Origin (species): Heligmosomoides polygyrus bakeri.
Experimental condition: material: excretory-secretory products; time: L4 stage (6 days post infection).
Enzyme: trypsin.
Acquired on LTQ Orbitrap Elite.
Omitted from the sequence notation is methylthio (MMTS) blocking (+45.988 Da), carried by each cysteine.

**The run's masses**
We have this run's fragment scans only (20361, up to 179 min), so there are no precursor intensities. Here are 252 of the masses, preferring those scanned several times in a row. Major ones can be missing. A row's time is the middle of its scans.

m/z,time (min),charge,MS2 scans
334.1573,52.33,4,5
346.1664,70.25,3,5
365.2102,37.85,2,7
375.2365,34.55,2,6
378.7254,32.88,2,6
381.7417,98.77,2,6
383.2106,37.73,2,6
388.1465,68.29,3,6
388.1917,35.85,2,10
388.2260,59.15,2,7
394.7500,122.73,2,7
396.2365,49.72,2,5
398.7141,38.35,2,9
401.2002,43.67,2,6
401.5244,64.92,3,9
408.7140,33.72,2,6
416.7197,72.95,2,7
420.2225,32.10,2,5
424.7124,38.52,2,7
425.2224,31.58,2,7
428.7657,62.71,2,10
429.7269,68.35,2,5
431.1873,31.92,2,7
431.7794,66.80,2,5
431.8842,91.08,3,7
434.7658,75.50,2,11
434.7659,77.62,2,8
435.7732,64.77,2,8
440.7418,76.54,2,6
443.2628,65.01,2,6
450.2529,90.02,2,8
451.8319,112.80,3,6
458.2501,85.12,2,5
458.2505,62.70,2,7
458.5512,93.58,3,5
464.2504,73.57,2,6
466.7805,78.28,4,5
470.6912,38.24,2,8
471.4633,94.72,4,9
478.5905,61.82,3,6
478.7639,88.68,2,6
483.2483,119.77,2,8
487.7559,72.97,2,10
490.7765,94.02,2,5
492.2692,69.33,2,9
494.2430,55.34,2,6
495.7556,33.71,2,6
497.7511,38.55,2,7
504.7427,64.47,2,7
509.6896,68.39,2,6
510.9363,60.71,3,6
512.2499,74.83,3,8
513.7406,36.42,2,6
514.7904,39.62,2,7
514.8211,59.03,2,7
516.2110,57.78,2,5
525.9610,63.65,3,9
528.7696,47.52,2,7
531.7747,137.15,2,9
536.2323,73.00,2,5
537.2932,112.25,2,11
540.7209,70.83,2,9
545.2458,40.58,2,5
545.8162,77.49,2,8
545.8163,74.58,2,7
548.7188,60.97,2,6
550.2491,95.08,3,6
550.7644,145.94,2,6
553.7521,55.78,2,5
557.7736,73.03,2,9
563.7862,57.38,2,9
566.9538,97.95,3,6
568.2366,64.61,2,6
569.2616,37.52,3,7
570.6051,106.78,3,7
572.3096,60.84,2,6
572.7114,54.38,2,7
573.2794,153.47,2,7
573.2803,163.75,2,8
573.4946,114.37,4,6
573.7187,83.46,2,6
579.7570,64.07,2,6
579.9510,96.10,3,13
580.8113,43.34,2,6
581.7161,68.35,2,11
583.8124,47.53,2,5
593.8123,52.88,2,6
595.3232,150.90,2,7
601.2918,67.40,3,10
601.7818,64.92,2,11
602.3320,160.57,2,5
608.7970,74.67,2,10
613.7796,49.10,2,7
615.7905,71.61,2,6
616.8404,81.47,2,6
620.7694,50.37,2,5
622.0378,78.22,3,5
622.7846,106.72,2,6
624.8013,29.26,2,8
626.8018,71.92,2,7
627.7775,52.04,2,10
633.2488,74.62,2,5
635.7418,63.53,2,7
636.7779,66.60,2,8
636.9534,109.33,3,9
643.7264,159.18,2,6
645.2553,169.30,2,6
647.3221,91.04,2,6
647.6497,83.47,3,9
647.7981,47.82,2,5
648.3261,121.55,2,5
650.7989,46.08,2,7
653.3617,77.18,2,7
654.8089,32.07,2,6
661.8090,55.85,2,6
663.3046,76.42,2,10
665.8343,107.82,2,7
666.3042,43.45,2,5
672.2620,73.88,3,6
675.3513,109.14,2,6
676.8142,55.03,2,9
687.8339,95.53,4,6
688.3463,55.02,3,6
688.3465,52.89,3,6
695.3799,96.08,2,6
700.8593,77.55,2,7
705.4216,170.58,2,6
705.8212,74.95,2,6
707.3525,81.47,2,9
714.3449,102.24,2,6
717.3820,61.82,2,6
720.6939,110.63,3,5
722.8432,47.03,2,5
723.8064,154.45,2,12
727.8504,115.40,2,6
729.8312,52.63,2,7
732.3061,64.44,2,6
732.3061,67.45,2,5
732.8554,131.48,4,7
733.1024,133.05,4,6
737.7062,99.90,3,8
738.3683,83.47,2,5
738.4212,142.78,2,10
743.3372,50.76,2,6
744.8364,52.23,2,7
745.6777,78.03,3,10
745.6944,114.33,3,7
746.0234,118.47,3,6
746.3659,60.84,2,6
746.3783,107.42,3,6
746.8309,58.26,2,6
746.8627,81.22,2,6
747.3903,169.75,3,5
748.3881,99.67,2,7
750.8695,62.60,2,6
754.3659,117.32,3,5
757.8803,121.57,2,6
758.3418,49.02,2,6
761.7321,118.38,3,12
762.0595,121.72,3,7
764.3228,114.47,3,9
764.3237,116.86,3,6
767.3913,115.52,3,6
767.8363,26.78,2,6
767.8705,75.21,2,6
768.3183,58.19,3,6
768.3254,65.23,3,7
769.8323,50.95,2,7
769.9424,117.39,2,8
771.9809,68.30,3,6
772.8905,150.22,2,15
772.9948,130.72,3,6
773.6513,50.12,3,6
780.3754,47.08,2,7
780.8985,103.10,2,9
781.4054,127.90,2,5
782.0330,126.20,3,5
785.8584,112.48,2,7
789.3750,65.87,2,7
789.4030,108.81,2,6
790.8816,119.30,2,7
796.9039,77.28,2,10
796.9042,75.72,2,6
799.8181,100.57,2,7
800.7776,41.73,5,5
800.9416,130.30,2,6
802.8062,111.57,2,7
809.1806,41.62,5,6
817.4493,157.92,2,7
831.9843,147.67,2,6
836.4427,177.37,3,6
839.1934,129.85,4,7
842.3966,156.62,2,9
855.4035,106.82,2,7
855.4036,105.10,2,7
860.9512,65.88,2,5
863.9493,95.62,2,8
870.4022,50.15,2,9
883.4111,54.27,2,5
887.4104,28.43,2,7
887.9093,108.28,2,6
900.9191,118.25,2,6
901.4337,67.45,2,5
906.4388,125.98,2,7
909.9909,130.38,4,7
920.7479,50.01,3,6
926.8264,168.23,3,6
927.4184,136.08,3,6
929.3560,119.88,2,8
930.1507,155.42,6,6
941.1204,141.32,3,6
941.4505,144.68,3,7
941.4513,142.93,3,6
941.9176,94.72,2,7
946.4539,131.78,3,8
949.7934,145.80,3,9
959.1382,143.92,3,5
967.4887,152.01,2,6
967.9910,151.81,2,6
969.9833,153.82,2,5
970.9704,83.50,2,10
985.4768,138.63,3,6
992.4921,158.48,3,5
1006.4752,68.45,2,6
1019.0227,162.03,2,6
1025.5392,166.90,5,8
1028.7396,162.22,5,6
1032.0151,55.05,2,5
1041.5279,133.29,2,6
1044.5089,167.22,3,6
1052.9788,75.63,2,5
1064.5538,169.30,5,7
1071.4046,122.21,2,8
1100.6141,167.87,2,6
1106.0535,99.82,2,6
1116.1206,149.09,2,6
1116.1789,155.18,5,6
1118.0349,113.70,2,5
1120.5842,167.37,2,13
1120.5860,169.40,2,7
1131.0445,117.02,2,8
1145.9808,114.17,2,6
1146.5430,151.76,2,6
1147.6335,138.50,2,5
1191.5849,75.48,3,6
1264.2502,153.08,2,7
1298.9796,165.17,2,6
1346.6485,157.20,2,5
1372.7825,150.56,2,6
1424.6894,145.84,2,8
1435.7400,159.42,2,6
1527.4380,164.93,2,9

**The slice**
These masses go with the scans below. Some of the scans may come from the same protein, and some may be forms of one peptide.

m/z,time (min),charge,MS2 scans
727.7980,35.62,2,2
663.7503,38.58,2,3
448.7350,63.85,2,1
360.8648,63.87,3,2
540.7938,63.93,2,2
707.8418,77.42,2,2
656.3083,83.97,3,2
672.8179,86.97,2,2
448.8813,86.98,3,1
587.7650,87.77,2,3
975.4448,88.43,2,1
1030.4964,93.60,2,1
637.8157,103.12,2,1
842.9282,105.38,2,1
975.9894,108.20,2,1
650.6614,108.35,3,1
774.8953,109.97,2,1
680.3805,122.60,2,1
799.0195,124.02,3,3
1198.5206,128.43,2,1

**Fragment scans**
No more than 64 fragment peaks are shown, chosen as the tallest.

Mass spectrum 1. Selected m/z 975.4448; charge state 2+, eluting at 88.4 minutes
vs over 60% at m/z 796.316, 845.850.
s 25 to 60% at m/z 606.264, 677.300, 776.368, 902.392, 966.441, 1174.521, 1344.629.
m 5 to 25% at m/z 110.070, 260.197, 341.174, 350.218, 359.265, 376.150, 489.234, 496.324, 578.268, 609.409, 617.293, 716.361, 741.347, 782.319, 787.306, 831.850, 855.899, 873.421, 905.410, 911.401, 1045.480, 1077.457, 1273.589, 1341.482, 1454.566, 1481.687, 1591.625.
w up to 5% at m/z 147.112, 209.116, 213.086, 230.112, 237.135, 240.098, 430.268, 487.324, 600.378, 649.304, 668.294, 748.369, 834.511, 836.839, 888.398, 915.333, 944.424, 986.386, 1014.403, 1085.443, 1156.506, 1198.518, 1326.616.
Best match: [-17.0265]-QQTQHAVEGDCDIHVLK (99%)
Source protein: Alpha-2-HS-glycoprotein (AHSG, P12763, Bos taurus), a common contaminant
Explained peaks: 147.112 [y1]; 260.197 [y2]; 359.265 [y3]; 496.324 [y4]; 609.409 [y5]; 1045.480 [y9]; 1174.521 [y10]; 1273.589 [y11]; 1344.629 [y12]; 1481.687 [y13]; 741.347 [y13 2+]; 855.899 [y15 2+]; 240.098 [b2]; 606.264 [b5]; 677.300 [b6]; 776.368 [b7]; 905.410 [b8]; 1077.457 [b10]; 1341.482 [b12]; 1454.566 [b13]; 1591.625 [b14]; 796.316 [b14 2+]; 845.850 [b15 2+]; 902.392 [b16 2+]; 1156.506 [y10-H2O]; 1326.616 [y12-H2O]; 944.424 [b9-H2O]; 787.306 [b14-H2O 2+]; 836.839 [b15-H2O 2+]; 578.268 [a5]; 649.304 [a6]; 748.369 [a7]; 966.441 [precursor-H2O 2+]; 230.112 [internal QT]; 237.135 [internal HV]; 350.218 [internal IHV]; 110.070 [H immonium]

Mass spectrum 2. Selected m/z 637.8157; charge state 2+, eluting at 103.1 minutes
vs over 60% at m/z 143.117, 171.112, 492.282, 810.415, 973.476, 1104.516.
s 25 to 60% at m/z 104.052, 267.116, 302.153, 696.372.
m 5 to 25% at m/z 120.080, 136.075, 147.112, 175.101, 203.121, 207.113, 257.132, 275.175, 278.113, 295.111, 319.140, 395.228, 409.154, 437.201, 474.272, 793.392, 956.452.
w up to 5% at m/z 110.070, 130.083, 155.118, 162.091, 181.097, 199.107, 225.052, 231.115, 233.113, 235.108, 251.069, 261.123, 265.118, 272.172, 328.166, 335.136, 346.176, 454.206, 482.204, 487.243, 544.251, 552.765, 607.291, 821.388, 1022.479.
Best match: AVMYNGFPTFK (99%)
Source protein: SCP domain-containing protein (A0A8L8K6Y5)
Explained peaks: 147.112 [y1]; 395.228 [y3]; 492.282 [y4]; 696.372 [y6]; 810.415 [y7]; 973.476 [y8]; 487.243 [y8 2+]; 1104.516 [y9]; 552.765 [y9 2+]; 171.112 [b2]; 302.153 [b3]; 474.272 [y4-H2O]; 793.392 [y7-NH3]; 956.452 [y8-NH3]; 544.251 [y9-NH3 2+]; 143.117 [a2]; 181.097 [internal PT-H2O]; 199.107 [internal PT]; 203.121 [internal VM-CO]; 231.115 [internal VM]; 267.116 [internal MY-CO]; 278.113 [internal YN]; 295.111 [internal MY]; 319.140 [internal NGF]; 328.166 [internal FPT-H2O]; 335.136 [internal YNG]; 346.176 [internal FPT]; 409.154 [internal MYN]; 482.204 [internal YNGF]; 104.052 [M immonium]; 120.080 [F immonium]; 136.075 [Y immonium]

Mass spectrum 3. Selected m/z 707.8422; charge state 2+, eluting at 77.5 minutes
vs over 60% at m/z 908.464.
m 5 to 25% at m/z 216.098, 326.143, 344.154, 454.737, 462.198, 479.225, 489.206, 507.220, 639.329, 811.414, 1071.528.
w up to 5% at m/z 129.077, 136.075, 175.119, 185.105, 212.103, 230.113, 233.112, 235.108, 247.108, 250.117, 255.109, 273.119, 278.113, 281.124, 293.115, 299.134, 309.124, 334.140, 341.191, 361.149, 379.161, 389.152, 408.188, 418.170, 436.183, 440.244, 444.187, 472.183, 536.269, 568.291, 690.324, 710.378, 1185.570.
Best match: AGTNYPTAAVMYR (99%)
Source protein: SCP domain-containing protein (A0A8L8K6Y5)
Explained peaks: 175.119 [y1]; 568.291 [y4]; 639.329 [y5]; 811.414 [y7]; 908.464 [y8]; 454.737 [y8 2+]; 1071.528 [y9]; 536.269 [y9 2+]; 1185.570 [y10]; 230.113 [b3]; 344.154 [b4]; 507.220 [b5]; 212.103 [b3-H2O]; 326.143 [b4-H2O]; 489.206 [b5-H2O]; 479.225 [a5]; 216.098 [internal TN]; 250.117 [internal NY-CO]; 255.109 [internal GTN-H2O]; 273.119 [internal GTN]; 278.113 [internal NY]; 361.149 [internal TNY-H2O]; 379.161 [internal TNY]; 436.183 [internal GTNY]; 136.075 [Y immonium]

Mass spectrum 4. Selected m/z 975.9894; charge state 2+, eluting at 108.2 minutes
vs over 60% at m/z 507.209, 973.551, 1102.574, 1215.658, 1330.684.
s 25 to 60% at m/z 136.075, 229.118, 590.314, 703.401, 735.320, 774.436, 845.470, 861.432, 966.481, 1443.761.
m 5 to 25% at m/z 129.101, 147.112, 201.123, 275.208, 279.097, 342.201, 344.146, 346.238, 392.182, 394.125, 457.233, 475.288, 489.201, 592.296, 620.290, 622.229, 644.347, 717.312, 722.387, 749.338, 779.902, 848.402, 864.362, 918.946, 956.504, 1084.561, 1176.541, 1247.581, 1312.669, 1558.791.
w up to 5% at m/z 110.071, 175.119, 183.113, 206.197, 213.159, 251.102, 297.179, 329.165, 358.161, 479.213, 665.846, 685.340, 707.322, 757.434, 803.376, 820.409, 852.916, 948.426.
Best match: LDYDLDLEQAALDEAKK picked at isotope +1 (99%)
Source protein: SCP domain-containing protein (A0A8L8K6Y5)
Explained peaks: 147.112 [y1]; 275.208 [y2]; 475.288 [y4]; 590.314 [y5]; 703.401 [y6]; 774.436 [y7]; 845.470 [y8]; 1102.574 [y10]; 1215.658 [y11]; 1330.684 [y12]; 665.846 [y12 2+]; 1443.761 [y13]; 722.387 [y13 2+]; 1558.791 [y14]; 779.902 [y14 2+]; 861.432 [y15 2+]; 918.946 [y16 2+]; 229.118 [b2]; 392.182 [b3]; 507.209 [b4]; 620.290 [b5]; 735.320 [b6]; 848.402 [b7]; 1176.541 [b10]; 1247.581 [b11]; 129.101 [y1-H2O]; 956.504 [y9-NH3]; 1084.561 [y10-H2O]; 1312.669 [y12-H2O]; 852.916 [y15-NH3 2+]; 489.201 [b4-H2O]; 717.312 [b6-H2O]; 201.123 [a2]; 479.213 [a4]; 592.296 [a5]; 707.322 [a6]; 820.409 [a7]; 966.481 [precursor-H2O 2+]; 251.102 [internal DY-CO]; 279.097 [internal DY]; 342.201 [internal LDL]; 344.146 [internal DLD]; 358.161 [internal DLE]; 394.125 [internal DYD]; 136.075 [Y immonium]

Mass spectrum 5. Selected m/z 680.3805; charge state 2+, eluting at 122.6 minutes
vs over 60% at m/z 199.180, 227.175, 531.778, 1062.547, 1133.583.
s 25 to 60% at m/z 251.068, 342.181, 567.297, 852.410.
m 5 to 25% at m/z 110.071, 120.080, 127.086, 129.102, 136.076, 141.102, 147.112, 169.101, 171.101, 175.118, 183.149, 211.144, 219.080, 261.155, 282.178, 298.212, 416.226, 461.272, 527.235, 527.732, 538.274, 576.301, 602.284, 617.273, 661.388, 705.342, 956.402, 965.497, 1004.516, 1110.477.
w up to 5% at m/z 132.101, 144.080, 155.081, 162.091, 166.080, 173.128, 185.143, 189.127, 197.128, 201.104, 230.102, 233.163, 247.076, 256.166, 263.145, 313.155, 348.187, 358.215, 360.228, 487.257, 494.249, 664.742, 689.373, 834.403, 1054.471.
Best match: IIAPIFEDLSNK (99%)
Source protein: Thioredoxin (HPBE_LOCUS14639, A0A183G0L0)
Explained peaks: 147.112 [y1]; 261.155 [y2]; 348.187 [y3]; 461.272 [y4]; 576.301 [y5]; 705.342 [y6]; 852.410 [y7]; 965.497 [y8]; 1062.547 [y9]; 531.778 [y9 2+]; 1133.583 [y10]; 567.297 [y10 2+]; 227.175 [b2]; 298.212 [b3]; 129.102 [y1-H2O]; 834.403 [y7-H2O]; 199.180 [a2]; 183.149 [internal PI-CO]; 211.144 [internal PI]; 358.215 [internal PIF]; 487.257 [internal PIFE]; 602.284 [internal PIFED]; 120.080 [F immonium]

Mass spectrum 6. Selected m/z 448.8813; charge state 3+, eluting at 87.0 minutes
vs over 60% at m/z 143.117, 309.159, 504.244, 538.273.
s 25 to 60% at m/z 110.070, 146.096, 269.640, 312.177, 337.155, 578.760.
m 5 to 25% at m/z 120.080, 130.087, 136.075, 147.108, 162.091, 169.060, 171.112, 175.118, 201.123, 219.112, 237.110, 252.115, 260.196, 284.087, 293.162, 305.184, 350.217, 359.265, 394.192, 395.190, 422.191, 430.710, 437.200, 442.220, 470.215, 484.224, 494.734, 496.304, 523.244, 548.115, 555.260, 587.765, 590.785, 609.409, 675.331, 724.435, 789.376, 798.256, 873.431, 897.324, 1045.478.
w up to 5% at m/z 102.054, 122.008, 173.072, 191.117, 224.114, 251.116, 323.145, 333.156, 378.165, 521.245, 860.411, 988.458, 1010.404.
Compared with scan 1, this peptide measures about 605.25 Da lighter. Shared peaks include scan 1's y2, y3, y5 and y9. Moved by the same mass: scan 1's b7 to 171.112 (b2 here).
Best match: AVEGDCDIHVLK (99%)
Source protein: Alpha-2-HS-glycoprotein (AHSG, P12763, Bos taurus), a common contaminant
Explained peaks: 260.196 [y2]; 359.265 [y3]; 609.409 [y5]; 724.435 [y6]; 873.431 [y7]; 988.458 [y8]; 494.734 [y8 2+]; 1045.478 [y9]; 523.244 [y9 2+]; 587.765 [y10 2+]; 171.112 [b2]; 130.087 [y1-NH3]; 578.760 [y10-H2O 2+]; 143.117 [a2]; 350.217 [internal IHV]; 102.054 [E immonium]; 110.070 [H immonium]

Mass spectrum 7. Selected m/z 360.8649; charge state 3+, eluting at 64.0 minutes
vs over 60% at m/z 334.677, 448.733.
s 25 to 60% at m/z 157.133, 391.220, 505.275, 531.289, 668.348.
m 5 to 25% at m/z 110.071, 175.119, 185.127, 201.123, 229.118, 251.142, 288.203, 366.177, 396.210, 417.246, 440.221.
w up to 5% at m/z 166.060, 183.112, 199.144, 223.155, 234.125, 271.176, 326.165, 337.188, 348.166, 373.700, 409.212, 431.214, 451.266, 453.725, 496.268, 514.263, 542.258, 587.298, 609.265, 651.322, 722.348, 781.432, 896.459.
Best match: ALDLHNELR (99%)
Source protein: SCP domain-containing protein (A0A8L8K6Y5)
Explained peaks: 175.119 [y1]; 288.203 [y2]; 417.246 [y3]; 531.289 [y4]; 668.348 [y5]; 334.677 [y5 2+]; 781.432 [y6]; 391.220 [y6 2+]; 896.459 [y7]; 448.733 [y7 2+]; 505.275 [y8 2+]; 337.188 [y8 3+]; 185.127 [b2]; 271.176 [y2-NH3]; 514.263 [y4-NH3]; 651.322 [y5-NH3]; 326.165 [y5-NH3 2+]; 440.221 [y7-NH3 2+]; 496.268 [y8-H2O 2+]; 157.133 [a2]; 201.123 [internal LD-CO]; 229.118 [internal LD]; 366.177 [internal DLH]; 110.071 [H immonium]

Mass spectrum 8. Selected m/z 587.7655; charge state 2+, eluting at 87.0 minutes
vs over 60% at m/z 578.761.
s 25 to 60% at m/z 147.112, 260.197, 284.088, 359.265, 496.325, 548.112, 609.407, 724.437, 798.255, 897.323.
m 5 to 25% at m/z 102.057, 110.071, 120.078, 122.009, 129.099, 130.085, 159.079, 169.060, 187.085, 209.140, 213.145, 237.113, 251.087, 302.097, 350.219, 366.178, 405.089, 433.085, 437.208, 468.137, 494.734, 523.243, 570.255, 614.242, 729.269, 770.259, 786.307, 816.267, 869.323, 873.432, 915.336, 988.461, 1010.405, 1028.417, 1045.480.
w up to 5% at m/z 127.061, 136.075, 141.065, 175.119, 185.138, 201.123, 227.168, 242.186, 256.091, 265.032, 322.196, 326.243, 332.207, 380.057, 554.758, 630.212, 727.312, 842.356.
Compared with scan 6, the neutral mass is about 170.11 Da lighter. The peaks in common include that scan's y3, y5, y6, y7, y8, y8 2+, y9 and y9 2+.
Best match: EGDCDIHVLK (99%)
Source protein: Alpha-2-HS-glycoprotein (AHSG, P12763, Bos taurus), a common contaminant
Explained peaks: 147.112 [y1]; 260.197 [y2]; 359.265 [y3]; 496.325 [y4]; 609.407 [y5]; 724.437 [y6]; 873.432 [y7]; 988.461 [y8]; 494.734 [y8 2+]; 1045.480 [y9]; 523.243 [y9 2+]; 302.097 [b3]; 816.267 [b7]; 915.336 [b8]; 1028.417 [b9]; 130.085 [y1-NH3]; 242.186 [y2-H2O]; 169.060 [b2-H2O]; 284.088 [b3-H2O]; 433.085 [b4-H2O]; 548.112 [b5-H2O]; 798.255 [b7-H2O]; 897.323 [b8-H2O]; 1010.405 [b9-H2O]; 159.079 [a2]; 578.761 [precursor-H2O 2+]; 265.032 [internal DC]; 350.219 [internal IHV]; 366.178 [internal DIH]; 380.057 [internal DCD]; 110.071 [H immonium]

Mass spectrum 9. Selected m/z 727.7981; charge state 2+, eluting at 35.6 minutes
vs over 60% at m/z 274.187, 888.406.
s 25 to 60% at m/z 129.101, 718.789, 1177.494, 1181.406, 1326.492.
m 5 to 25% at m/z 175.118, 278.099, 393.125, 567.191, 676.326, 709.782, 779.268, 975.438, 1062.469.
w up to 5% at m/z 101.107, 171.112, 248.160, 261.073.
Best match: KCDSSPDSAEDVR (99%)
Source protein: Alpha-2-HS-glycoprotein (AHSG, P12763, Bos taurus), a common contaminant
Explained peaks: 175.118 [y1]; 274.187 [y2]; 676.326 [y6]; 888.406 [y8]; 975.438 [y9]; 1062.469 [y10]; 1177.494 [y11]; 1326.492 [y12]; 278.099 [b2]; 393.125 [b3]; 567.191 [b5]; 779.268 [b7]; 1181.406 [b11]; 261.073 [b2-NH3]; 101.107 [a1]; 718.789 [precursor-H2O 2+]

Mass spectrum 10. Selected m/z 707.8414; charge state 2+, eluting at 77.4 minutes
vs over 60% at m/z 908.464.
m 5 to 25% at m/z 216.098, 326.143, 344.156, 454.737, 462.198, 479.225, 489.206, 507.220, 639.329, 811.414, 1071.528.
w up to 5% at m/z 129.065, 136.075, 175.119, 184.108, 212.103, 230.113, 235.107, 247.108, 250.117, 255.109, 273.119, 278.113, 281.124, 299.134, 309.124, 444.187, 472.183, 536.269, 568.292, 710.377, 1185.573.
Same precursor as scan 3 and at about the same time. The peaks in common include that scan's y4, y5, y7, y8, y8 2+, y9, y9 2+ and y10.
Best match: AGTNYPTAAVMYR (99%)
Source protein: SCP domain-containing protein (A0A8L8K6Y5)
Explained peaks: 175.119 [y1]; 568.292 [y4]; 639.329 [y5]; 811.414 [y7]; 908.464 [y8]; 454.737 [y8 2+]; 1071.528 [y9]; 536.269 [y9 2+]; 1185.573 [y10]; 129.065 [b2]; 230.113 [b3]; 344.156 [b4]; 507.220 [b5]; 212.103 [b3-H2O]; 326.143 [b4-H2O]; 489.206 [b5-H2O]; 479.225 [a5]; 216.098 [internal TN]; 250.117 [internal NY-CO]; 255.109 [internal GTN-H2O]; 273.119 [internal GTN]; 278.113 [internal NY]; 136.075 [Y immonium]

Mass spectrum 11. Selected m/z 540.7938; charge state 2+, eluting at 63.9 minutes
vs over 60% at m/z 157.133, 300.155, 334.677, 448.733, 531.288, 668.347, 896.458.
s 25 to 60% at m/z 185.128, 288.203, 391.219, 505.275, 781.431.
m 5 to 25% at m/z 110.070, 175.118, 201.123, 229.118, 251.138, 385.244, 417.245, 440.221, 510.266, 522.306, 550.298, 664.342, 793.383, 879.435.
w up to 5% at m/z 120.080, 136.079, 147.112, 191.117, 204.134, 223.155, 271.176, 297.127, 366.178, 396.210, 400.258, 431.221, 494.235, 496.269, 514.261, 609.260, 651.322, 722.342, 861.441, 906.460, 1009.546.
The same neutral mass as scan 7, in a different charge state and at about the same time. Recurring here: scan 7's y4, y5, y5 2+, y6, y6 2+, y7, y7 2+ and y8 2+.
Best match: ALDLHNELR (99%)
Source protein: SCP domain-containing protein (A0A8L8K6Y5)
Explained peaks: 175.118 [y1]; 288.203 [y2]; 417.245 [y3]; 531.288 [y4]; 668.347 [y5]; 334.677 [y5 2+]; 781.431 [y6]; 391.219 [y6 2+]; 896.458 [y7]; 448.733 [y7 2+]; 1009.546 [y8]; 505.275 [y8 2+]; 185.128 [b2]; 300.155 [b3]; 550.298 [b5]; 664.342 [b6]; 793.383 [b7]; 906.460 [b8]; 271.176 [y2-NH3]; 514.261 [y4-NH3]; 651.322 [y5-NH3]; 879.435 [y7-NH3]; 440.221 [y7-NH3 2+]; 496.269 [y8-H2O 2+]; 157.133 [a2]; 522.306 [a5]; 201.123 [internal LD-CO]; 229.118 [internal LD]; 366.178 [internal DLH]; 494.235 [internal LHNE]; 110.070 [H immonium]

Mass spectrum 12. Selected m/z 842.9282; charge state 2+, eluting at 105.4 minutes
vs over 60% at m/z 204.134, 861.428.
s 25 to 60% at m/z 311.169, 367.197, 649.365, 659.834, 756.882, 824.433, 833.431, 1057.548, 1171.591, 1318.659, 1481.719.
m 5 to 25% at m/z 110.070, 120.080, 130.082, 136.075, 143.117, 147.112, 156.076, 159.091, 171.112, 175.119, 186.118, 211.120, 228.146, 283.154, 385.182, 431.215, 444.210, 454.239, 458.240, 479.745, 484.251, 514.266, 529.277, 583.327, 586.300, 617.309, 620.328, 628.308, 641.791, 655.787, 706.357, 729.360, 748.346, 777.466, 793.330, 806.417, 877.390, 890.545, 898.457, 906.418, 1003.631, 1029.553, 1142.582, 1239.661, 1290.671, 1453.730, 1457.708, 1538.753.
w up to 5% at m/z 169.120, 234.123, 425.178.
Best match: ARPEYMLPVNFYGK (99%)
Source protein: Alpha-1,4 glucan phosphorylase (HPBE_LOCUS17290, A0A3P8EHV5)
Explained peaks: 147.112 [y1]; 204.134 [y2]; 367.197 [y3]; 514.266 [y4]; 628.308 [y5]; 824.433 [y7]; 1457.708 [y12]; 729.360 [y12 2+]; 228.146 [b2]; 454.239 [b4]; 617.309 [b5]; 748.346 [b6]; 861.428 [b7]; 431.215 [b7 2+]; 479.745 [b8 2+]; 1057.548 [b9]; 529.277 [b9 2+]; 1171.591 [b10]; 586.300 [b10 2+]; 1318.659 [b11]; 659.834 [b11 2+]; 1481.719 [b12]; 1538.753 [b13]; 211.120 [b2-NH3]; 833.431 [a7]; 1029.553 [a9]; 1290.671 [a11]; 1453.730 [a12]; 311.169 [internal PVN]; 458.240 [internal PVNF]; 120.080 [F immonium]; 136.075 [Y immonium]

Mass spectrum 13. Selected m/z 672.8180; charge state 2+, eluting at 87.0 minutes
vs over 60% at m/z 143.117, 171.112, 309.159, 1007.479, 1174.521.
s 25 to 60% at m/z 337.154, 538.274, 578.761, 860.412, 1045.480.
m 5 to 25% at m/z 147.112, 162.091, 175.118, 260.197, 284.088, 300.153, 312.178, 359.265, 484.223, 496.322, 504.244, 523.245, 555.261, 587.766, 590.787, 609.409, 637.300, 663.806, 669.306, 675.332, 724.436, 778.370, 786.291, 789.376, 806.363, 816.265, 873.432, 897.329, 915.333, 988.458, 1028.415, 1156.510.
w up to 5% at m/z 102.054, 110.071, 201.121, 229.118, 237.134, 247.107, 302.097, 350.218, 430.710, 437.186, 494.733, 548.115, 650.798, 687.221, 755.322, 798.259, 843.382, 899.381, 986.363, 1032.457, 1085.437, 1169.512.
The same neutral mass as scan 6, in a different charge state and at about the same time. The peaks in common include scan 6's y5, y6, y7, y8, y8 2+, y9, y9 2+ and y10 2+.
Best match: AVEGDCDIHVLK (99%)
Source protein: Alpha-2-HS-glycoprotein (AHSG, P12763, Bos taurus), a common contaminant
Explained peaks: 147.112 [y1]; 260.197 [y2]; 359.265 [y3]; 496.322 [y4]; 609.409 [y5]; 724.436 [y6]; 873.432 [y7]; 988.458 [y8]; 494.733 [y8 2+]; 1045.480 [y9]; 523.245 [y9 2+]; 1174.521 [y10]; 587.766 [y10 2+]; 637.300 [y11 2+]; 171.112 [b2]; 300.153 [b3]; 986.363 [b9]; 1085.437 [b10]; 1156.510 [y10-H2O]; 578.761 [y10-H2O 2+]; 143.117 [a2]; 663.806 [precursor-H2O 2+]; 229.118 [internal VE]; 237.134 [internal HV]; 284.088 [internal EGD-H2O]; 302.097 [internal EGD]; 350.218 [internal IHV]; 102.054 [E immonium]; 110.071 [H immonium]

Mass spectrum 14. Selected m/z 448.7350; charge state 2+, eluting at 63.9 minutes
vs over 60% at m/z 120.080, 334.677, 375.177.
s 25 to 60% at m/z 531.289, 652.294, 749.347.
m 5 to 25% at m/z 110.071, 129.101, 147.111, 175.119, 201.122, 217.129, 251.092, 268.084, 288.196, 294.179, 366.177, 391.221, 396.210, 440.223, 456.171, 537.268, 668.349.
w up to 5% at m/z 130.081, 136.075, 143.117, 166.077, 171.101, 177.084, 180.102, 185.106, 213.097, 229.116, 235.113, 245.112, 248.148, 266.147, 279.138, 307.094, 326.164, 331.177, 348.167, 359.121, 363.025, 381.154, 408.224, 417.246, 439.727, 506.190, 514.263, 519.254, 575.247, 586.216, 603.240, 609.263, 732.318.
Relative to scan 7, this peptide measures about 184.12 Da lighter. Recurring here: that scan's y1, y3, y4, y5, y5 2+ and y6 2+.
Best match: DLHNELR (99%)
Source protein: SCP domain-containing protein (A0A8L8K6Y5)
Explained peaks: 175.119 [y1]; 417.246 [y3]; 531.289 [y4]; 266.147 [y4 2+]; 668.349 [y5]; 334.677 [y5 2+]; 391.221 [y6 2+]; 229.116 [b2]; 366.177 [b3]; 609.263 [b5]; 514.263 [y4-NH3]; 326.164 [y5-NH3 2+]; 348.167 [b3-H2O]; 201.122 [a2]; 439.727 [precursor-H2O 2+]; 440.223 [precursor-NH3 2+]; 381.154 [internal HNE]; 110.071 [H immonium]

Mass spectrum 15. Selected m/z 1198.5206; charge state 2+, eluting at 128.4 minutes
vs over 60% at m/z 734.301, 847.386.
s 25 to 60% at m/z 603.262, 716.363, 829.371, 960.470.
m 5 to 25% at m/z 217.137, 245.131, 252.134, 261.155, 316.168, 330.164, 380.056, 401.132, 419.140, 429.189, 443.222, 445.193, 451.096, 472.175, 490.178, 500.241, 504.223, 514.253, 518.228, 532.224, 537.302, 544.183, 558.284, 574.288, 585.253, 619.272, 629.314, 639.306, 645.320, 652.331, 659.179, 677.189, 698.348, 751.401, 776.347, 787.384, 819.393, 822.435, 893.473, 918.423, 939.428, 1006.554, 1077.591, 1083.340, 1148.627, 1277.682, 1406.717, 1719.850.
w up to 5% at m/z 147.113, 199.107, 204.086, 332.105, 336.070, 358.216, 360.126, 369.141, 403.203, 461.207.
Best match: EPACDDPDTEQ[+0.9840]AALAAVDYINK (99%)
Source protein: Alpha-2-HS-glycoprotein (AHSG, P12763, Bos taurus), a common contaminant
Explained peaks: 147.113 [y1]; 261.155 [y2]; 537.302 [y4]; 652.331 [y5]; 751.401 [y6]; 822.435 [y7]; 893.473 [y8]; 1006.554 [y9]; 1077.591 [y10]; 1148.627 [y11]; 1277.682 [y12]; 1406.717 [y13]; 1719.850 [y16]; 677.189 [b6]; 659.179 [b6-H2O]; 199.107 [a2]; 336.070 [internal ACD]; 380.056 [internal CDD]; 451.096 [internal ACDD]

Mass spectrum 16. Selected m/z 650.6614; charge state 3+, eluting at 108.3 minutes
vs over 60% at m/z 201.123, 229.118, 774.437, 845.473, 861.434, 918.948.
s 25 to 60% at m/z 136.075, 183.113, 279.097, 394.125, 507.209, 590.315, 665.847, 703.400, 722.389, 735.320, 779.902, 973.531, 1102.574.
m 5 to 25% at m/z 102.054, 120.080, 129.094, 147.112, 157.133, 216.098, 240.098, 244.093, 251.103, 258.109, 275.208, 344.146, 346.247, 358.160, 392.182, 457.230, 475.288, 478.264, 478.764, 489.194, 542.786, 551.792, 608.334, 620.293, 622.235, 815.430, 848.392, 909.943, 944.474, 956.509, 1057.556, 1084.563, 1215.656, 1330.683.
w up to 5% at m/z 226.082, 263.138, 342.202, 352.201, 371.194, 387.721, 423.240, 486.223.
Best match: LDYDLDLEQAALDEAKK (99%)
Source protein: SCP domain-containing protein (A0A8L8K6Y5)
Explained peaks: 147.112 [y1]; 275.208 [y2]; 346.247 [y3]; 475.288 [y4]; 590.315 [y5]; 703.400 [y6]; 352.201 [y6 2+]; 774.437 [y7]; 387.721 [y7 2+]; 845.473 [y8]; 423.240 [y8 2+]; 973.531 [y9]; 1102.574 [y10]; 551.792 [y10 2+]; 1215.656 [y11]; 608.334 [y11 2+]; 1330.683 [y12]; 665.847 [y12 2+]; 722.389 [y13 2+]; 779.902 [y14 2+]; 861.434 [y15 2+]; 918.948 [y16 2+]; 229.118 [b2]; 392.182 [b3]; 507.209 [b4]; 620.293 [b5]; 735.320 [b6]; 956.509 [y9-NH3]; 478.264 [y9-H2O 2+]; 1084.563 [y10-H2O]; 542.786 [y10-H2O 2+]; 909.943 [y16-H2O 2+]; 489.194 [b4-H2O]; 201.123 [a2]; 240.098 [internal EQ-H2O]; 251.103 [internal DY-CO]; 258.109 [internal EQ]; 279.097 [internal DY]; 342.202 [internal LDL]; 344.146 [internal DLD]; 358.160 [internal DLE]; 371.194 [internal LEQ]; 394.125 [internal DYD]; 457.230 [internal DLDL]; 486.223 [internal DLEQ]; 102.054 [E immonium]; 136.075 [Y immonium]

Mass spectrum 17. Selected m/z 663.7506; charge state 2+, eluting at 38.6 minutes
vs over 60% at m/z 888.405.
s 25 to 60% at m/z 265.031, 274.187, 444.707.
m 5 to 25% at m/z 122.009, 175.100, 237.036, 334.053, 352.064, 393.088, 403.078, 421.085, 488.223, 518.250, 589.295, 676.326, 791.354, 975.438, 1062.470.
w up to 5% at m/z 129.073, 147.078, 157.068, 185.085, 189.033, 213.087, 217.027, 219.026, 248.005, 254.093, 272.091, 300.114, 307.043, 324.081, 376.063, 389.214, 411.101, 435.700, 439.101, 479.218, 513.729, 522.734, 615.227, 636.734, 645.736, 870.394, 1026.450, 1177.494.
Compared with scan 9, this peptide measures about 128.10 Da lighter. Recurring here: scan 9's y2, y6, y8, y9, y10 and y11. Moved by the same mass: scan 9's b3 to 265.031 (b2 here).
Best match: CDSSPDSAEDVR (99%)
Source protein: Alpha-2-HS-glycoprotein (AHSG, P12763, Bos taurus), a common contaminant
Explained peaks: 274.187 [y2]; 389.214 [y3]; 589.295 [y5]; 676.326 [y6]; 791.354 [y7]; 888.405 [y8]; 444.707 [y8 2+]; 975.438 [y9]; 488.223 [y9 2+]; 1062.470 [y10]; 1177.494 [y11]; 265.031 [b2]; 352.064 [b3]; 870.394 [y8-H2O]; 435.700 [y8-H2O 2+]; 479.218 [y9-H2O 2+]; 522.734 [y10-H2O 2+]; 334.053 [b3-H2O]; 421.085 [b4-H2O]; 122.009 [a1]; 237.036 [a2]; 213.087 [internal PD]; 615.227 [internal PDSAED]

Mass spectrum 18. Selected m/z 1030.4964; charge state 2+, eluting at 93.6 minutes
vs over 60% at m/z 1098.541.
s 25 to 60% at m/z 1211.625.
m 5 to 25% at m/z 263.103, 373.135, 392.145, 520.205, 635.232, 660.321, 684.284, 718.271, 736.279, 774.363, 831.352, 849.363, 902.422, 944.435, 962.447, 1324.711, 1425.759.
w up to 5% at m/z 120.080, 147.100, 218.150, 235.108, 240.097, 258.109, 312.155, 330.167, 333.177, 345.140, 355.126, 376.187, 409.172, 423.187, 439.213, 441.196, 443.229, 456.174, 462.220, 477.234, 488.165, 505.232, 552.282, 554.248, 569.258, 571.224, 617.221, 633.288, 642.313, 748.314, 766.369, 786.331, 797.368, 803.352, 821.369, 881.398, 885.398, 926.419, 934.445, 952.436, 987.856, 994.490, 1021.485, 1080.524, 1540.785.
Best match: FDEQDTILPVQNPTEDAK (99%)
Source protein: SCP domain-containing protein (A0A8L8K6Y5)
Explained peaks: 218.150 [y2]; 333.177 [y3]; 462.220 [y4]; 660.321 [y6]; 774.363 [y7]; 902.422 [y8]; 1098.541 [y10]; 1211.625 [y11]; 1324.711 [y12]; 1425.759 [y13]; 1540.785 [y14]; 263.103 [b2]; 392.145 [b3]; 520.205 [b4]; 635.232 [b5]; 736.279 [b6]; 849.363 [b7]; 962.447 [b8]; 642.313 [y6-H2O]; 885.398 [y8-NH3]; 1080.524 [y10-H2O]; 617.221 [b5-H2O]; 718.271 [b6-H2O]; 831.352 [b7-H2O]; 944.435 [b8-H2O]; 235.108 [a2]; 821.369 [a7]; 1021.485 [precursor-H2O 2+]; 240.097 [internal EQ-H2O]; 258.109 [internal EQ]; 312.155 [internal DTI-H2O]; 330.167 [internal DTI]; 345.140 [internal QDT]; 355.126 [internal DEQ-H2O]; 373.135 [internal DEQ]; 488.165 [internal DEQD]; 120.080 [F immonium]

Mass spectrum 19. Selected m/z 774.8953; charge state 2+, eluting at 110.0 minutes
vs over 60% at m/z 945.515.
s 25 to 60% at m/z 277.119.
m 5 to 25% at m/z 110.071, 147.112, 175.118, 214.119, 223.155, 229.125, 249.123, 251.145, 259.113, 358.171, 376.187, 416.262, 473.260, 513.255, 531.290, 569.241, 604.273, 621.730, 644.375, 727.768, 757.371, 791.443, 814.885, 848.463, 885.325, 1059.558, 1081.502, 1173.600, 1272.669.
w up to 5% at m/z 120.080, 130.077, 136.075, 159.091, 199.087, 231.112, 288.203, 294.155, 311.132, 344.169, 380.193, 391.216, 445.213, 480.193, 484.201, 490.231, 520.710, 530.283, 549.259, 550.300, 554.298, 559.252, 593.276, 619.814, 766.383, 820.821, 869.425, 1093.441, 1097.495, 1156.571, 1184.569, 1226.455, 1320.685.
Best match: EFVNNPGFLDQIR (99%)
Source protein: Alpha-1,4 glucan phosphorylase (HPBE_LOCUS17290, A0A3P8EHV5)
Explained peaks: 175.118 [y1]; 288.203 [y2]; 416.262 [y3]; 531.290 [y4]; 644.375 [y5]; 791.443 [y6]; 848.463 [y7]; 945.515 [y8]; 473.260 [y8 2+]; 1059.558 [y9]; 530.283 [y9 2+]; 1173.600 [y10]; 1272.669 [y11]; 277.119 [b2]; 376.187 [b3]; 490.231 [b4]; 604.273 [b5]; 1156.571 [y10-NH3]; 249.123 [a2]; 766.383 [precursor-NH3 2+]; 214.119 [internal VN]; 120.080 [F immonium]

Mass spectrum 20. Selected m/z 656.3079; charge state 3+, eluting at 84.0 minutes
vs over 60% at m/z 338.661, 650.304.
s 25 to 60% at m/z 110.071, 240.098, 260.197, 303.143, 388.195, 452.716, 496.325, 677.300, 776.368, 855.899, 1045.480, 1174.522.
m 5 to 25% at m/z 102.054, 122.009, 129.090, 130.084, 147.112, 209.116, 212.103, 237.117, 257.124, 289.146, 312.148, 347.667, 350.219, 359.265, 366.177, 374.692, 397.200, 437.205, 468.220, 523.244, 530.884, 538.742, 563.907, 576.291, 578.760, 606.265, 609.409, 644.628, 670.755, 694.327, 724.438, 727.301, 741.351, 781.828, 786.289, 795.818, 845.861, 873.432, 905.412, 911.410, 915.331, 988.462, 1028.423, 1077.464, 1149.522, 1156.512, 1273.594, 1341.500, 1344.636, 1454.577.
Compared with scan 1, the neutral mass is about 17.03 Da heavier. Recurring here: that scan's y4, y5, y9, y10, y11, y12, y13 2+ and y15 2+. Moved by the same mass: that scan's b2 to 257.124, b6 to 694.327.
Best match: QQTQHAVEGDCDIHVLK (99%)
Source protein: Alpha-2-HS-glycoprotein (AHSG, P12763, Bos taurus), a common contaminant
Explained peaks: 147.112 [y1]; 260.197 [y2]; 359.265 [y3]; 496.325 [y4]; 609.409 [y5]; 724.438 [y6]; 873.432 [y7]; 988.462 [y8]; 1045.480 [y9]; 523.244 [y9 2+]; 1174.522 [y10]; 1273.594 [y11]; 1344.636 [y12]; 741.351 [y13 2+]; 855.899 [y15 2+]; 257.124 [b2]; 312.148 [b5 2+]; 694.327 [b6]; 347.667 [b6 2+]; 397.200 [b7 2+]; 130.084 [y1-NH3]; 1156.512 [y10-H2O]; 578.760 [y10-H2O 2+]; 911.410 [y16-NH3 2+]; 240.098 [b2-NH3]; 468.220 [b4-H2O]; 606.265 [b5-NH3]; 303.143 [b5-H2O 2+]; 677.300 [b6-NH3]; 338.661 [b6-H2O 2+]; 776.368 [b7-NH3]; 388.195 [b7-H2O 2+]; 905.412 [b8-NH3]; 452.716 [b8-H2O 2+]; 1077.464 [b10-NH3]; 538.742 [b10-H2O 2+]; 670.755 [b12-H2O 2+]; 1454.577 [b13-NH3]; 727.301 [b13-H2O 2+]; 795.818 [b14-H2O 2+]; 650.304 [precursor-H2O 3+]; 350.219 [internal IHV]; 366.177 [internal DIH]; 102.054 [E immonium]; 110.071 [H immonium]

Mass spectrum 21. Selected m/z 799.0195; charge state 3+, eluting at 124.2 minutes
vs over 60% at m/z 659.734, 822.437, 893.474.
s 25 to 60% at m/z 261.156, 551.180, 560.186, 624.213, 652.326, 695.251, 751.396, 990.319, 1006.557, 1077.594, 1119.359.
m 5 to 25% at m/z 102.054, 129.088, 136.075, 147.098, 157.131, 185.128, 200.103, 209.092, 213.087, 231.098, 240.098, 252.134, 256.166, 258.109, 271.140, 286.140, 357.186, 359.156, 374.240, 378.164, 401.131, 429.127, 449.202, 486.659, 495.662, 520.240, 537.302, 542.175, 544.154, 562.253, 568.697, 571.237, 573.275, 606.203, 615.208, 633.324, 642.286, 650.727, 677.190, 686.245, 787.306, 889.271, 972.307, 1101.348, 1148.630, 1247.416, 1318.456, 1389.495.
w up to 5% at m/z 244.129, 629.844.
Compared with scan 15, this peptide measures about 0.99 Da lighter. The peaks in common include scan 15's y4, y5, y6, y7, y8, y9, y10 and y11.
Best match: EPACDDPDTEQAALAAVDYINK (70%) / PEACDDPDTEQAALAAVDYINK (25%)
The order of two neighbouring residues is in doubt.
Source protein: Alpha-2-HS-glycoprotein (AHSG, P12763, Bos taurus), a common contaminant, if the peptide is right
Explained peaks, assuming the first: 261.156 [y2]; 374.240 [y3]; 537.302 [y4]; 652.326 [y5]; 751.396 [y6]; 822.437 [y7]; 893.474 [y8]; 1006.557 [y9]; 1077.594 [y10]; 1148.630 [y11]; 677.190 [b6]; 889.271 [b8]; 990.319 [b9]; 1119.359 [b10]; 1247.416 [b11]; 1318.456 [b12]; 1389.495 [b13]; 244.129 [y2-NH3]; 629.844 [y12-H2O 2+]; 209.092 [b2-H2O]; 429.127 [b4-H2O]; 544.154 [b5-H2O]; 972.307 [b9-H2O]; 1101.348 [b10-H2O]; 102.054 [a1]; 185.128 [internal AL]; 200.103 [internal QA]; 213.087 [internal DP]; 231.098 [internal TE]; 240.098 [internal EQ-H2O]; 256.166 [internal AAL]; 258.109 [internal EQ]; 271.140 [internal QAA]; 286.140 [internal AVD]; 359.156 [internal TEQ]; 378.164 [internal VDY]; 449.202 [internal AVDY]; 571.237 [internal PDTEQ]; 136.075 [Y immonium]

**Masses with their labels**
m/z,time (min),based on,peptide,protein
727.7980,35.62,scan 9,KCDSSPDSAEDVR,"AHSG of Bos taurus, a contaminant"
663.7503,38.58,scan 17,CDSSPDSAEDVR,"AHSG of Bos taurus, a contaminant"
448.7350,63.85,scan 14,DLHNELR,SCP domain-containing protein (A0A8L8K6Y5)
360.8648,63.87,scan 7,ALDLHNELR,SCP domain-containing protein (A0A8L8K6Y5)
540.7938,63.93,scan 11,ALDLHNELR,SCP domain-containing protein (A0A8L8K6Y5)
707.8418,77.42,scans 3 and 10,AGTNYPTAAVMYR,SCP domain-containing protein (A0A8L8K6Y5)
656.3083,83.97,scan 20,QQTQHAVEGDCDIHVLK,"AHSG of Bos taurus, a contaminant"
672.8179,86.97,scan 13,AVEGDCDIHVLK,"AHSG of Bos taurus, a contaminant"
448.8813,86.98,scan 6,AVEGDCDIHVLK,"AHSG of Bos taurus, a contaminant"
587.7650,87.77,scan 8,EGDCDIHVLK,"AHSG of Bos taurus, a contaminant"
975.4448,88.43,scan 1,[-17.0265]-QQTQHAVEGDCDIHVLK,"AHSG of Bos taurus, a contaminant"
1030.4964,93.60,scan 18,FDEQDTILPVQNPTEDAK,SCP domain-containing protein (A0A8L8K6Y5)
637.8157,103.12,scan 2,AVMYNGFPTFK,SCP domain-containing protein (A0A8L8K6Y5)
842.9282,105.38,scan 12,ARPEYMLPVNFYGK,"Alpha-1,4 glucan phosphorylase (A0A3P8EHV5)"
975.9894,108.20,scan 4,LDYDLDLEQAALDEAKK picked at isotope +1,SCP domain-containing protein (A0A8L8K6Y5)
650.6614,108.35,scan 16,LDYDLDLEQAALDEAKK,SCP domain-containing protein (A0A8L8K6Y5)
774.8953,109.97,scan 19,EFVNNPGFLDQIR,"Alpha-1,4 glucan phosphorylase (A0A3P8EHV5)"
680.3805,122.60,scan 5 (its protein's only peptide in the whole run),IIAPIFEDLSNK,Thioredoxin (A0A183G0L0) (rests on one peptide)
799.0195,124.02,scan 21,EPACDDPDTEQAALAAVDYINK (uncertain),"AHSG of Bos taurus, a contaminant, if the peptide is right"
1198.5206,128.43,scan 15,EPACDDPDTEQ[+0.9840]AALAAVDYINK,"AHSG of Bos taurus, a contaminant"

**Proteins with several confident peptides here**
- Scans 1, 6, 8, 9, 13, 15, 17 and 20: 6 peptides of Alpha-2-HS-glycoprotein (AHSG, P12763, Bos taurus), a common contaminant. These scans cover residues 29-50, 104-120 and 131-143 of its 359 residues. Scan 21 may belong here too.
- Scans 2, 3, 4, 7, 10, 11, 14, 16 and 18: 6 peptides of SCP domain-containing protein (A0A8L8K6Y5). These scans cover residues 35-52, 61-71, 152-160 and 172-201 of its 249 residues.
- Scans 12 and 19: 2 peptides of Alpha-1,4 glucan phosphorylase (HPBE_LOCUS17290, A0A3P8EHV5). These scans cover residues 190-203 and 528-540 of its 873 residues.